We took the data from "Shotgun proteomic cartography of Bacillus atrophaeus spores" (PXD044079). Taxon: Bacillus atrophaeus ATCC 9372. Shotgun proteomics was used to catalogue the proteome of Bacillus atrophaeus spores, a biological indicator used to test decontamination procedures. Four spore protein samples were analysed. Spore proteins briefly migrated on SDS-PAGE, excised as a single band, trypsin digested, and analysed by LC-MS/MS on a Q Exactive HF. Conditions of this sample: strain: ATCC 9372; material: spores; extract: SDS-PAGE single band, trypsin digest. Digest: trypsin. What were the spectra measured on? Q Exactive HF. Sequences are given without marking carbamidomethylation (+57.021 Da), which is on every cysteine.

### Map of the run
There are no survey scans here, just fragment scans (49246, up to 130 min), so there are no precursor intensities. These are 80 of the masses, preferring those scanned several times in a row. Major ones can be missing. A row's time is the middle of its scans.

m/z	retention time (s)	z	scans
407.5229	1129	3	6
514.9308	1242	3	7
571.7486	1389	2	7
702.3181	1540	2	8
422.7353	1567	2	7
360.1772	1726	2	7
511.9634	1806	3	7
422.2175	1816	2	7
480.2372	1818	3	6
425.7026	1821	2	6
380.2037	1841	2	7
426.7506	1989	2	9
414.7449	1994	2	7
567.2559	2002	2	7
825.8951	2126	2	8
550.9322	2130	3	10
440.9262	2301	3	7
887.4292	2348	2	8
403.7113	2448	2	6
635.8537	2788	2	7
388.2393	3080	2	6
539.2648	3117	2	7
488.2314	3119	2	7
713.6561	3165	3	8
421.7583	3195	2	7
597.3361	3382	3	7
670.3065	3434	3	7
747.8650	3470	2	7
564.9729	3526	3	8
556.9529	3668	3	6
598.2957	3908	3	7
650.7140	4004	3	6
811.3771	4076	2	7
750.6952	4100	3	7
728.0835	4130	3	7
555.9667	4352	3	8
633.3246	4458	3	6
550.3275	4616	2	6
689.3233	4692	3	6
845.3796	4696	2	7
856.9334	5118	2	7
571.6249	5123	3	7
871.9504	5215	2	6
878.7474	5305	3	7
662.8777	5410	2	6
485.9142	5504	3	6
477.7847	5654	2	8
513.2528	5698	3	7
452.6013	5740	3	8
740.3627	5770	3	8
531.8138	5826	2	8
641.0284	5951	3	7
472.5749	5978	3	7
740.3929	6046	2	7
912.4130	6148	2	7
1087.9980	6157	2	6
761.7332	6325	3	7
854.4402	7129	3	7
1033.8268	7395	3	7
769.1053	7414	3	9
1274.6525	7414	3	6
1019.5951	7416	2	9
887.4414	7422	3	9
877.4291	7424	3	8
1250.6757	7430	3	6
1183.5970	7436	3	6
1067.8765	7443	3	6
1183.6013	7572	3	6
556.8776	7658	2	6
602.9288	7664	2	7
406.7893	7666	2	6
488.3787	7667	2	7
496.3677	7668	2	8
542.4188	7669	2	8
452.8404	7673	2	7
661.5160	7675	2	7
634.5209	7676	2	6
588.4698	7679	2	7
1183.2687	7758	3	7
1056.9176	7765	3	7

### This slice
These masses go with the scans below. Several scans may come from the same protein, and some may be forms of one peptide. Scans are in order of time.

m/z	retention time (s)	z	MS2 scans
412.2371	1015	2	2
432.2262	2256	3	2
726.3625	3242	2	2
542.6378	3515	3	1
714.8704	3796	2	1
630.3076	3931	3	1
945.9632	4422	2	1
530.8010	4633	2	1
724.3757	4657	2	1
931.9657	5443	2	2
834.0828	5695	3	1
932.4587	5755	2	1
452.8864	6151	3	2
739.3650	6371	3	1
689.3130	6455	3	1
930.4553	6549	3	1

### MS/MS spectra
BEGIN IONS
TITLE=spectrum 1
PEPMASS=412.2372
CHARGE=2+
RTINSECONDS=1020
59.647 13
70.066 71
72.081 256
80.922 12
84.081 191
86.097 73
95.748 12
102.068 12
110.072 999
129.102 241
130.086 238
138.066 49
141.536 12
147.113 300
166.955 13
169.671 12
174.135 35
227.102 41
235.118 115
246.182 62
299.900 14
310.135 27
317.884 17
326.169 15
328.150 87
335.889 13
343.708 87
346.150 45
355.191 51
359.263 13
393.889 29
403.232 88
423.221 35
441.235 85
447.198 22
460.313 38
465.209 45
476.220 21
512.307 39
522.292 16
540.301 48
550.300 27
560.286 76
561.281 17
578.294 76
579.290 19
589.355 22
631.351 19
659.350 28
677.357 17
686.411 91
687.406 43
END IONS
Labelled peaks: y1 +K at 147.113; y4 +LSI at 460.313; y5 +E at 589.355; y6 +P at 686.411; y6(2+) at 343.708; b2 +HP at 235.118; b6 at 677.357; y1-H2O at 129.102; y1-NH3 at 130.086; b3-H2O at 346.150; b6-H2O at 659.350; p-H2O(2+) at 403.232; int. PE at 227.102; int. PELSI at 540.301; P immonium at 70.066; K-NH3 immonium at 84.081; L/I immonium at 86.097; H immonium at 110.072
Plausible peptides:
1. HPELSIK, probability 98%

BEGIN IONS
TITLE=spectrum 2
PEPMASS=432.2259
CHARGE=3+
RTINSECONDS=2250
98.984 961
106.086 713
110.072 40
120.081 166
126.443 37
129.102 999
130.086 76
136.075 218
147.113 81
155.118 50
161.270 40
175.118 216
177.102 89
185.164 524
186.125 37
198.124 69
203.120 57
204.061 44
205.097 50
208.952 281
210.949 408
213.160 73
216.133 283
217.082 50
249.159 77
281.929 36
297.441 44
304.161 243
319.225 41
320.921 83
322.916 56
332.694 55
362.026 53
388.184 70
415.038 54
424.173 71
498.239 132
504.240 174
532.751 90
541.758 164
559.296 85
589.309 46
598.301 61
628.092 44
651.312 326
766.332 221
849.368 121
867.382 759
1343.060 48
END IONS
Labelled peaks: y1 +R at 175.118; y2 +E at 304.161; y4 +AE at 504.240; y5 +F at 651.312; y6 +D at 766.332; y7 +T at 867.382; y8(2+) +K at 498.239; y9(2+) +S at 541.758; y10(2+) +I at 598.301; b2 +VI at 213.160; y7-H2O at 849.368; y9-H2O(2+) at 532.751; a2 at 185.164; F immonium at 120.081
Plausible peptides:
1. VISKTDFAEER, probability 99%

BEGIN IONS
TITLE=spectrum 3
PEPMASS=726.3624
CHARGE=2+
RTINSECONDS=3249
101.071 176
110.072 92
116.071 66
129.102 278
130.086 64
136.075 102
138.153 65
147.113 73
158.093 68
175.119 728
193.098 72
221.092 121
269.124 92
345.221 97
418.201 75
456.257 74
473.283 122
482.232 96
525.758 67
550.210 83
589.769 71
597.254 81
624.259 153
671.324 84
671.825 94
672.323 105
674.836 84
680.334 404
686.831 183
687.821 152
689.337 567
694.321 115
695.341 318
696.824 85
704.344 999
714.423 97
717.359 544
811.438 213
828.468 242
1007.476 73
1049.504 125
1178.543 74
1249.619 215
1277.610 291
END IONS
Labelled peaks: -
Plausible peptides: unassigned

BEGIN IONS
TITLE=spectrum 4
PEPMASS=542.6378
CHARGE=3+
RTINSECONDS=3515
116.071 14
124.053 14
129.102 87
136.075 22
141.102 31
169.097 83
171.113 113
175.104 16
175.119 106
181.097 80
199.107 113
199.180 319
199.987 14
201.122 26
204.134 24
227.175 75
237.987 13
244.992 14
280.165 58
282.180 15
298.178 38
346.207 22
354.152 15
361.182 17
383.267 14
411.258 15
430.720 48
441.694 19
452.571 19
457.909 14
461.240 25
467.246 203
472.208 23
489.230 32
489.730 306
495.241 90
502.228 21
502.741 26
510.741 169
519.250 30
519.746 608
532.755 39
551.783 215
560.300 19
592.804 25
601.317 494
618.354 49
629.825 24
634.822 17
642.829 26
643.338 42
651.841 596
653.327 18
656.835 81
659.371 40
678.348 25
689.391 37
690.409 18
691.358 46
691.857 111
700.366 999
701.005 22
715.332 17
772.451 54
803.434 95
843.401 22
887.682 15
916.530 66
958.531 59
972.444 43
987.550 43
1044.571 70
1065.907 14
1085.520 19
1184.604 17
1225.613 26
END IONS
Labelled peaks: -
Plausible peptides: unidentified

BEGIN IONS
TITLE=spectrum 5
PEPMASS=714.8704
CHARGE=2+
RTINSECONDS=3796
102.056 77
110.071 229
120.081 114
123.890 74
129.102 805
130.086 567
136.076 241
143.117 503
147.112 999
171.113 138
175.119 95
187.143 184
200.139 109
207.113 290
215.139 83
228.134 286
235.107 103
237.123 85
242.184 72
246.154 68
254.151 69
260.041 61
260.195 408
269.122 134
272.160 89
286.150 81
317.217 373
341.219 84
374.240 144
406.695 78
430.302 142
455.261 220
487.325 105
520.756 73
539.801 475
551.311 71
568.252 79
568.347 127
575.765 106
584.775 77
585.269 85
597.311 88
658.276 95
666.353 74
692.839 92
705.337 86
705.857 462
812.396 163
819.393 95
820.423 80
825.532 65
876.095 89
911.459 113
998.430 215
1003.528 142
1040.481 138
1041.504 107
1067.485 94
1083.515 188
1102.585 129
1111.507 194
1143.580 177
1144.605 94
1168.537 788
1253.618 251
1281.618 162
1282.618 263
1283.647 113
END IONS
Labelled peaks: y1 +K at 147.112; y2 +L at 260.195; y10 at 1143.580; b2 +ER at 286.150; b7 at 812.396; b7(2+) at 406.695; b8 +V at 911.459; b9 +E at 1040.481; b9(2+) at 520.756; b10(2+) +E at 585.269; b11 +L at 1282.618; y1-H2O at 129.102; y1-NH3 at 130.086; y2-H2O at 242.184; b2-NH3 at 269.122; a1 at 102.056; p-H2O(2+) at 705.857
Plausible peptides:
1. ERPSLNDVEELK, probability 90%
Probable second peptide in the scan: SFDGRGNYTLGIK [z=2] - b2 at 235.107; y3 at 317.217; y4 at 430.302; b9 at 998.430; b10 at 1111.507; b11 at 1168.537; b12 at 1281.618

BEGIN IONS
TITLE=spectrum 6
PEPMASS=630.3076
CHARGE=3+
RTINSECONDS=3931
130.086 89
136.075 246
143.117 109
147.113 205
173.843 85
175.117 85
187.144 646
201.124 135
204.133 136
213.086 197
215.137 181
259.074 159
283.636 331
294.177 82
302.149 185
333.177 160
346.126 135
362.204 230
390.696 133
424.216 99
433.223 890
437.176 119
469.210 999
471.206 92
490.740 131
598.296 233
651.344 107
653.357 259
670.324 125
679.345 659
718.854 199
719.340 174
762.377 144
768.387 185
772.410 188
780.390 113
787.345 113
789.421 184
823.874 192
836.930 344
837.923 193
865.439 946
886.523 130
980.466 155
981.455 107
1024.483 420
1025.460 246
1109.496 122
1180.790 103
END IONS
Labelled peaks: y1 +K at 147.113; y2 +G at 204.133; y4 +GT at 362.204; y6 +YK at 653.357; y7 +D at 768.387; y8 +P at 865.439; y8(2+) at 433.223; y9 +D at 980.466; y9(2+) at 490.740; y10 +E at 1109.496; b2 +M[Oxidation]E[Dehydrated] at 259.074; b4 +PL at 469.210; b6 +PL at 679.345; b7 +T at 780.390; y1-NH3 at 130.086; y8-H2O(2+) at 424.216; b7-H2O at 762.377; int. LT-CO at 187.144; int. DP at 213.086; int. LT at 215.137; int. TED at 346.126; Y immonium at 136.075
Plausible peptides:
1. M[Oxidation]E[Dehydrated]PLPLTEDPDYKGTGK, probability 90%

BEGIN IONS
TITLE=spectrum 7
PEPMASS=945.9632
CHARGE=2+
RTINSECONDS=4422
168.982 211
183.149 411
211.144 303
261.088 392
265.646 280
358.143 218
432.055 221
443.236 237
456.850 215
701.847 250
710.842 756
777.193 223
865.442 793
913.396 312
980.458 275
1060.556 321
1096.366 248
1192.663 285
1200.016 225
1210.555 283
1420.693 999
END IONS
Against scan 6, this peptide measures about 2.01 Da heavier. Shared peaks include that scan's y8 and y9. Shifted by that mass: scan 6's b2 to 261.088.
Labelled peaks: y8 at 865.442; y9 +D at 980.458; y11 +TE at 1210.555; y13 +PL at 1420.693; y13(2+) at 710.842; b2 +ME at 261.088; b3 +P at 358.143; y13-H2O(2+) at 701.847; int. PL-CO at 183.149; int. PL at 211.144
Plausible peptides:
1. MEPLPLTEDPDYKGTGK, probability 90%

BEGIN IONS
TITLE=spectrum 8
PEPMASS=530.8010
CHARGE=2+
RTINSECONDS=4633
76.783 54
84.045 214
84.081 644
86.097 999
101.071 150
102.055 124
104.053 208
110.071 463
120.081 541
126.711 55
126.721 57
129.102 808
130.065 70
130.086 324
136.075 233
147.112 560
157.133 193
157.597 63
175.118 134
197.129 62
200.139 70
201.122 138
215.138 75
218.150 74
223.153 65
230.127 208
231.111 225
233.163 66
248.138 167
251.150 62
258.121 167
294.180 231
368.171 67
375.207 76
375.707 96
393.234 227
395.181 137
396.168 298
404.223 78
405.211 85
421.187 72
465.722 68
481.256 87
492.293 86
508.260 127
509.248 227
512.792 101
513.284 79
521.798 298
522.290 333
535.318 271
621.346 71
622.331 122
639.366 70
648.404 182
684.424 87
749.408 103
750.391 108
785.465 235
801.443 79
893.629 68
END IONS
Labelled peaks: y1 +K at 147.112; y2 +F at 294.180; y4 +LQ at 535.318; y5 +L at 648.404; y6 +H at 785.465; y6(2+) at 393.234; b5 at 639.366; y1-H2O at 129.102; y1-NH3 at 130.086; y3-NH3 at 405.211; b2-H2O at 258.121; b3-H2O at 395.181; b3-NH3 at 396.168; b4-H2O at 508.260; b4-NH3 at 509.248; b5-H2O at 621.346; b5-NH3 at 622.331; b6-H2O at 749.408; b6-NH3 at 750.391; b6-H2O(2+) at 375.207; a1 at 101.071; a2 at 248.138; p-H2O(2+) at 521.798; p-NH3(2+) at 522.290; int. HL-CO at 223.153; int. HL at 251.150; int. HLLQ at 492.293; Q-NH3 immonium at 84.045; K-NH3 immonium at 84.081; L/I immonium at 86.097; H immonium at 110.071; F immonium at 120.081
Plausible peptides:
1. QFHLLQFK, probability 99%

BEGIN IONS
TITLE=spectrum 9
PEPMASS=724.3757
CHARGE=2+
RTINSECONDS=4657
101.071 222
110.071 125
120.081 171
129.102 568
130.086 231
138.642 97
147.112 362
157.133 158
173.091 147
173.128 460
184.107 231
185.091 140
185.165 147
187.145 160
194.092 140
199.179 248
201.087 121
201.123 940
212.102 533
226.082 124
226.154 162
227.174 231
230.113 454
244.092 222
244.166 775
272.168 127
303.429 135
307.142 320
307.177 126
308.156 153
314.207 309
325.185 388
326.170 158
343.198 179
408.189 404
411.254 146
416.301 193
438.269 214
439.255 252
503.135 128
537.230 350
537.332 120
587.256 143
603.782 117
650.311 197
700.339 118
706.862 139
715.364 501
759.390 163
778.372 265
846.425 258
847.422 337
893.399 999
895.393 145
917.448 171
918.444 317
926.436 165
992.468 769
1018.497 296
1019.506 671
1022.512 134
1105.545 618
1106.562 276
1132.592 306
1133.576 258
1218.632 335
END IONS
Labelled peaks: y1 +K at 147.112; y2 +C at 307.142; y3 +T at 408.189; y4 +E at 537.230; y5 +I at 650.311; y6 +Q at 778.372; y7 +D at 893.399; y8 +V at 992.468; y9 +L at 1105.545; y10 +I at 1218.632; b2 +QT at 230.113; b3 +I at 343.198; y1-H2O at 129.102; y1-NH3 at 130.086; b2-H2O at 212.102; b3-H2O at 325.185; b3-NH3 at 326.170; b4-H2O at 438.269; b4-NH3 at 439.255; b5-H2O at 537.332; a1 at 101.071; p-H2O(2+) at 715.364; int. IL-CO at 199.179; int. IL at 227.174; int. DQ at 244.092
Plausible peptides:
1. QTILVDQIETCK, probability 99%

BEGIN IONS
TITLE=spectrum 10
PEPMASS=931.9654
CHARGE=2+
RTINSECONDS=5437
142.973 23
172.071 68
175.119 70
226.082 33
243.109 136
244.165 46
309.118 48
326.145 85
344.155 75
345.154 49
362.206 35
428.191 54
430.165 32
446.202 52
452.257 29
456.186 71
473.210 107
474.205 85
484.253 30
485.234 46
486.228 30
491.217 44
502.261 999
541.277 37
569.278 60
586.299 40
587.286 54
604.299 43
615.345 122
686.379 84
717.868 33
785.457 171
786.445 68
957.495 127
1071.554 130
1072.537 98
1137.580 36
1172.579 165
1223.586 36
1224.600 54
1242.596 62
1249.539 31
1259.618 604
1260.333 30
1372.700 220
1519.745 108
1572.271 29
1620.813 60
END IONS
Labelled peaks: y1 +R at 175.119; y4 +PTE at 502.261; y5 +I at 615.345; y6 +A at 686.379; y7 +V at 785.457; y9 +GD at 957.495; y10 +N at 1071.554; y11 +T at 1172.579; y12 +S at 1259.618; y13 +I at 1372.700; y14 +F at 1519.745; y15 +T at 1620.813; b2 +NG at 172.071; b3 +A at 243.109; b4 +T at 344.155; b5 +F at 491.217; b6 +I at 604.299; y4-H2O at 484.253; y4-NH3 at 485.234; y12-NH3 at 1242.596; b3-NH3 at 226.082; b4-H2O at 326.145; b5-H2O at 473.210; b5-NH3 at 474.205; b6-H2O at 586.299; b6-NH3 at 587.286; int. TFI at 362.206
Plausible peptides:
1. NGATFISTNGDVAIPTER, probability 99%

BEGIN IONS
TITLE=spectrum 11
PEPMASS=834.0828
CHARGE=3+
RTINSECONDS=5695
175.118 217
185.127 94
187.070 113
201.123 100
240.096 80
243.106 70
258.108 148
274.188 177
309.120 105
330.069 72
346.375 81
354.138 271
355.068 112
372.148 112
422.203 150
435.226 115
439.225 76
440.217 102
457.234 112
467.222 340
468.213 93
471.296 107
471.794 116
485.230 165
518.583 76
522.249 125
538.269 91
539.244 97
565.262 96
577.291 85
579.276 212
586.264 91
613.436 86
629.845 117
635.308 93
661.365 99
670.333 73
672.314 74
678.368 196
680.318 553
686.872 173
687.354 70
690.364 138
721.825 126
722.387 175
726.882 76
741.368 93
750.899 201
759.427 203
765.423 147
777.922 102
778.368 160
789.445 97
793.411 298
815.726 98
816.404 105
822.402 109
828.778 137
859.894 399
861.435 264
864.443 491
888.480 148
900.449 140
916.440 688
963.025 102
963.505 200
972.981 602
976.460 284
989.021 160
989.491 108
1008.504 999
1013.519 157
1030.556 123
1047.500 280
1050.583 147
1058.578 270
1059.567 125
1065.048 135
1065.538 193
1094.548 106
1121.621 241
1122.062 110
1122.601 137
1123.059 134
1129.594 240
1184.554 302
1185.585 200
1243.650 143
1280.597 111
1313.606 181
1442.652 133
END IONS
Labelled peaks: y1 +R at 175.118; y5 at 661.365; y7 +AE at 861.435; y8 +D at 976.460; y9 +A at 1047.500; y10 +H at 1184.554; y11 +E at 1313.606; y12 +E at 1442.652; y12(2+) at 721.825; y13(2+) +L at 778.368; y14(2+) +Y at 859.894; y15(2+) +L at 916.440; y16(2+) +I at 972.981; y17(2+) +A at 1008.504; y18(2+) +I at 1065.048; y19(2+) +N at 1122.062; b2 +EG at 187.070; b3 +A at 258.108; b4 +N at 372.148; b5 +I at 485.230; b10 at 1058.578; b3-H2O at 240.096; b4-H2O at 354.138; b5-H2O at 467.222; b5-NH3 at 468.213; b6-H2O at 538.269; b6-NH3 at 539.244; b8-NH3 at 765.423; int. GAN at 243.106
Plausible peptides:
1. EGANIAILYLEEHADAEETKQR, probability 99%
Probable second peptide in the scan: ALEEPIRQIAHNAGLEGSVIVER [z=3] - b2 at 185.127; y7 at 759.427; y8 at 888.480; b9 at 1050.583; b10 at 1121.621; y12 at 1243.650

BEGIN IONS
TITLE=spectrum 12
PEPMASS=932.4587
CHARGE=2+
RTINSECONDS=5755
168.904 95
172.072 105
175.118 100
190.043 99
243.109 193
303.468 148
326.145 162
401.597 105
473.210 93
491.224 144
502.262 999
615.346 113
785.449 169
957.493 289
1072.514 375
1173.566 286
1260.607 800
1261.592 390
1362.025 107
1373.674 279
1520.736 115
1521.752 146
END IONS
Relative to scan 10, this peptide measures about 0.99 Da heavier. Shared peaks include that scan's b2, b3, b5, y1, y4, y5, y7 and y9. Shifted by that mass: scan 10's y11 to 1173.566, y12 to 1260.607, y13 to 1373.674, y14 to 1520.736.
Labelled peaks: y1 +R at 175.118; y4 +PTE at 502.262; y5 +I at 615.346; y7 +VA at 785.449; y9 +GD at 957.493; y10 +N[Deamidated] at 1072.514; y11 +T at 1173.566; y12 +S at 1260.607; y13 +I at 1373.674; y14 +F at 1520.736; b2 +NG at 172.072; b3 +A at 243.109; b5 +TF at 491.224; b4-H2O at 326.145; b5-H2O at 473.210; y14 M+1 at 1521.752
Plausible peptides:
1. NGATFISTN[Deamidated]GDVAIPTER, probability 99%

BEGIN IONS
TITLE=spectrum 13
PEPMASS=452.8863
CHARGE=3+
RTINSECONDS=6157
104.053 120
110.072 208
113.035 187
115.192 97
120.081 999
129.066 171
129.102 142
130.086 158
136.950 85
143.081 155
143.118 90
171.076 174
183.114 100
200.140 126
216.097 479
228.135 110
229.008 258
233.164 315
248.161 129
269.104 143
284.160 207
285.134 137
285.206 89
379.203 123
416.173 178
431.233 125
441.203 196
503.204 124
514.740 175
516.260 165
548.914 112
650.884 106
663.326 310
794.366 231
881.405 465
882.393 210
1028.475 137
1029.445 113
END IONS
Labelled peaks: y2 +TK at 248.161; y3 +M at 379.203; y4 +H at 516.260; y5 +F at 663.326; y6 +M at 794.366; y7 +S at 881.405; y7(2+) at 441.203; y8 +F at 1028.475; y8(2+) at 514.740; b2 +TN at 216.097; y1-H2O at 129.102; y1-NH3 at 130.086; int. NL-CO at 200.140; int. NL at 228.135; int. HM at 269.104; int. FH at 285.134; int. MFH at 416.173; int. SMFH at 503.204; M immonium at 104.053; H immonium at 110.072; F immonium at 120.081
Plausible peptides:
1. TNLFSMFHMTK, probability 99%

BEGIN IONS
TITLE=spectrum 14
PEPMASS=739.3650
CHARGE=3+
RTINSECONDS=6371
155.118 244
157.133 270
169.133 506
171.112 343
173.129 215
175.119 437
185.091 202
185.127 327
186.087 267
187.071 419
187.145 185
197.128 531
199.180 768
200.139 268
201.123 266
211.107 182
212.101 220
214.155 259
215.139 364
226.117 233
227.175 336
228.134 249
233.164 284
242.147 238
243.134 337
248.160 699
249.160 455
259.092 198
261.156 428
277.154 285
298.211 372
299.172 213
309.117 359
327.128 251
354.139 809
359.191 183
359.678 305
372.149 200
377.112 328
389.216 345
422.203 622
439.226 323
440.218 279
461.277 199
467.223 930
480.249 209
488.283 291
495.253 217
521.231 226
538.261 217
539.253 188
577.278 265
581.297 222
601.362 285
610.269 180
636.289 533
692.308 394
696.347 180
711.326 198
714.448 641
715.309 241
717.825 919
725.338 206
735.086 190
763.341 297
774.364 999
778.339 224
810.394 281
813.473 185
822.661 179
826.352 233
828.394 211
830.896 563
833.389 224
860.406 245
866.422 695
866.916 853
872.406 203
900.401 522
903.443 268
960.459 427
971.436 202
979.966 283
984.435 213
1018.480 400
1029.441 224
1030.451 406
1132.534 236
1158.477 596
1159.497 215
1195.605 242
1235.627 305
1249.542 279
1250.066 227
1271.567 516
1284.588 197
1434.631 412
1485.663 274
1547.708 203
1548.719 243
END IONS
Relative to scan 11, the neutral mass is about 284.15 Da lighter. Shared peaks include scan 11's b2 and b4. Shifted by that mass: that scan's y7 to 577.278 (y5 here), y8 to 692.308 (y6 here), y9 to 763.341 (y7 here), y10 to 900.401 (y8 here), y11 to 1029.441 (y9 here).
Labelled peaks: y2 +TK at 248.160; y5 +AEE at 577.278; y6 +D at 692.308; y7 +A at 763.341; y8 +H at 900.401; y9 +E at 1029.441; y10 +E at 1158.477; y11 +L at 1271.567; y11(2+) at 636.289; y12 +Y at 1434.631; y12(2+) at 717.825; y13 +L at 1547.708; y13(2+) at 774.364; y14(2+) +I at 830.896; y15(2+) +A at 866.422; y17(2+) +NI at 979.966; y19(3+) +GA at 696.347; b2 +EG at 187.071; b4 +AN at 372.149; y3-H2O at 359.191; b4-H2O at 354.139; b5-H2O at 467.223; b6-H2O at 538.261; b6-NH3 at 539.253; int. IAI at 298.211; int. ANI at 299.172; int. AILY at 461.277; y15(2+) M+1 at 866.916; y13 M+1 at 1548.719
Plausible peptides:
1. EGANIAILYLEEHADAEETK, probability 99%

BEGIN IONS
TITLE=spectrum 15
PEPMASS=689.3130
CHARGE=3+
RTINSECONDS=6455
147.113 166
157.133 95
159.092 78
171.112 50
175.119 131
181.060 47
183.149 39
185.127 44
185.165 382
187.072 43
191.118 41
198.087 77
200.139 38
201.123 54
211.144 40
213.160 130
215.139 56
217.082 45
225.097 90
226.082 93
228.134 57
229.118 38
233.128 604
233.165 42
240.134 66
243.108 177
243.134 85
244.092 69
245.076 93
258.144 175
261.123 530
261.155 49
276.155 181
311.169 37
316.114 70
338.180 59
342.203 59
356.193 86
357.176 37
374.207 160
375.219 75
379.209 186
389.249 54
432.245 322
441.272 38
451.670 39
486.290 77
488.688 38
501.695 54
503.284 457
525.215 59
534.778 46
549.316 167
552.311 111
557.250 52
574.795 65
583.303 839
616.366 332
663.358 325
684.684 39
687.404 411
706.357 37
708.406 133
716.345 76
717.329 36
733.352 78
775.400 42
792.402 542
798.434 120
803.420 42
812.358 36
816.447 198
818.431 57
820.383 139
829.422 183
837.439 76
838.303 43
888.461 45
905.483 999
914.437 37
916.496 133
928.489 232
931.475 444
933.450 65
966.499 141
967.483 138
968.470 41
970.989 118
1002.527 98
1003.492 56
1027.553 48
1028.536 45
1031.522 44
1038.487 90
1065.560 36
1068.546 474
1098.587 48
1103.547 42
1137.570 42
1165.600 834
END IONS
Labelled peaks: -
Plausible peptides: none found

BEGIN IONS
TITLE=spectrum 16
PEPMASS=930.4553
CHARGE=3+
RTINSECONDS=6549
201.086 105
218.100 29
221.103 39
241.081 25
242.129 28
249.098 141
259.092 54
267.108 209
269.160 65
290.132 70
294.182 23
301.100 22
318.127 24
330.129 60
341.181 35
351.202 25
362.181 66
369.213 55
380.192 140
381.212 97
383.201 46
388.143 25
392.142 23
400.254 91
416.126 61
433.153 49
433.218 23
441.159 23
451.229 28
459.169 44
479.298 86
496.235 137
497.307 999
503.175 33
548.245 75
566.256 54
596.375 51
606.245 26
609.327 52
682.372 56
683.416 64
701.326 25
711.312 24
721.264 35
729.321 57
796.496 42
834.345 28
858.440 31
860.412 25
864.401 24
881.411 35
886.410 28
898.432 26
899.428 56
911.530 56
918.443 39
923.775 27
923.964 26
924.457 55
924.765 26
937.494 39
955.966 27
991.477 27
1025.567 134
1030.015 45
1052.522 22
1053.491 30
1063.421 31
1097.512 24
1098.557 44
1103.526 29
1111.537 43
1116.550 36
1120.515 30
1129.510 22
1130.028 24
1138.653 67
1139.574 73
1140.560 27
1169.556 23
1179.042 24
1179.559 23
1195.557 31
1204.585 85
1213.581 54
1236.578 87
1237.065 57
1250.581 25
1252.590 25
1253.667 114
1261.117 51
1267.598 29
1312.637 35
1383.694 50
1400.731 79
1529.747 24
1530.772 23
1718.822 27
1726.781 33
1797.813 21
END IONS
Labelled peaks: y2 +HI at 269.160; y3 +N at 383.201; y5 +WL at 682.372; y7 +TD at 898.432; y9 +SL at 1098.557; y10 +D at 1213.581; y11 +V at 1312.637; y12 +A at 1383.694; y15 +PTH at 1718.822; y16(2+) +K at 923.964; y18(2+) +PD at 1030.015; y19(2+) +Y at 1111.537; y21(2+) +AD at 1204.585; y22(2+) +L at 1261.117; b2 +EH at 267.108; b3 +L at 380.192; b4 +A at 451.229; b5 +D at 566.256; b6 +Y at 729.321; b11 at 1267.598; b19(2+) at 1053.491; y7-NH3 at 881.411; y10-H2O at 1195.557; y22-NH3(2+) at 1252.590; b2-H2O at 249.098; b3-H2O at 362.181; b4-H2O at 433.218; b5-H2O at 548.245; b6-H2O at 711.312; b11-NH3 at 1250.581; a6 at 701.326; p-H2O(3+) at 923.775; int. PDK at 341.181; y7 M+1 at 899.428
Plausible peptides:
1. EHLADYPDKPTHAVDSLTDWLNHI with an M+2 precursor, probability 99%

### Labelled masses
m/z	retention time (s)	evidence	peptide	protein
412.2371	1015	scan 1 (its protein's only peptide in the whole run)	HPELSIK	Glutamyl-tRNA(Gln) amidotransferase subunit A (A0ABM5LZR8) (rests on one peptide)
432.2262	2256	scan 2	VISKTDFAEER	rimM
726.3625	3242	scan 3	unknown	-
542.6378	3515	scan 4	unknown	-
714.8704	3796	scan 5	ERPSLNDVEELK	rimM
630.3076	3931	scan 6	M[Oxidation]E[Dehydrated]PLPLTEDPDYKGTGK	NAD(P)-dependent dehydrogenase (A0ABM5LUN3)
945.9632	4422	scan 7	MEPLPLTEDPDYKGTGK	NAD(P)-dependent dehydrogenase (A0ABM5LUN3)
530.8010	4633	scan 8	QFHLLQFK	rimM
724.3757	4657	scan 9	QTILVDQIETCK	LysR family transcriptional regulator (A0ABM5LVN8)
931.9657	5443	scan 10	NGATFISTNGDVAIPTER	Acid sugar phosphatase (A0ABM5M0N2)
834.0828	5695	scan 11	EGANIAILYLEEHADAEETKQR	NAD(P)-dependent dehydrogenase (A0ABM5LUN3)
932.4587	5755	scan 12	NGATFISTN[Deamidated]GDVAIPTER	Acid sugar phosphatase (A0ABM5M0N2)
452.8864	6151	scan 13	TNLFSMFHMTK	NAD(P)-dependent dehydrogenase (A0ABM5LUN3)
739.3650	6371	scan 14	EGANIAILYLEEHADAEETK	NAD(P)-dependent dehydrogenase (A0ABM5LUN3)
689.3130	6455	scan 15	unknown	-
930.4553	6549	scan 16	EHLADYPDKPTHAVDSLTDWLNHI with an M+2 precursor	Acid sugar phosphatase (A0ABM5M0N2)

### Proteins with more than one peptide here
- Scans 2, 5 and 8: 3 peptides of Ribosome maturation factor RimM (rimM, A0ABM5LW75). These scans cover residues 23-33 and 63-82 of its 174 residues.
- Scans 6, 7, 11, 13 and 14: 4 peptides of NAD(P)-dependent dehydrogenase (BATR1942_02325, A0ABM5LUN3). These scans cover residues 26-42, 68-89 and 154-164 of its 289 residues.
- Scans 10, 12 and 16: 2 peptides of Acid sugar phosphatase (BATR1942_13970, A0ABM5M0N2). These scans cover residues 138-155 and 233-256 of its 256 residues.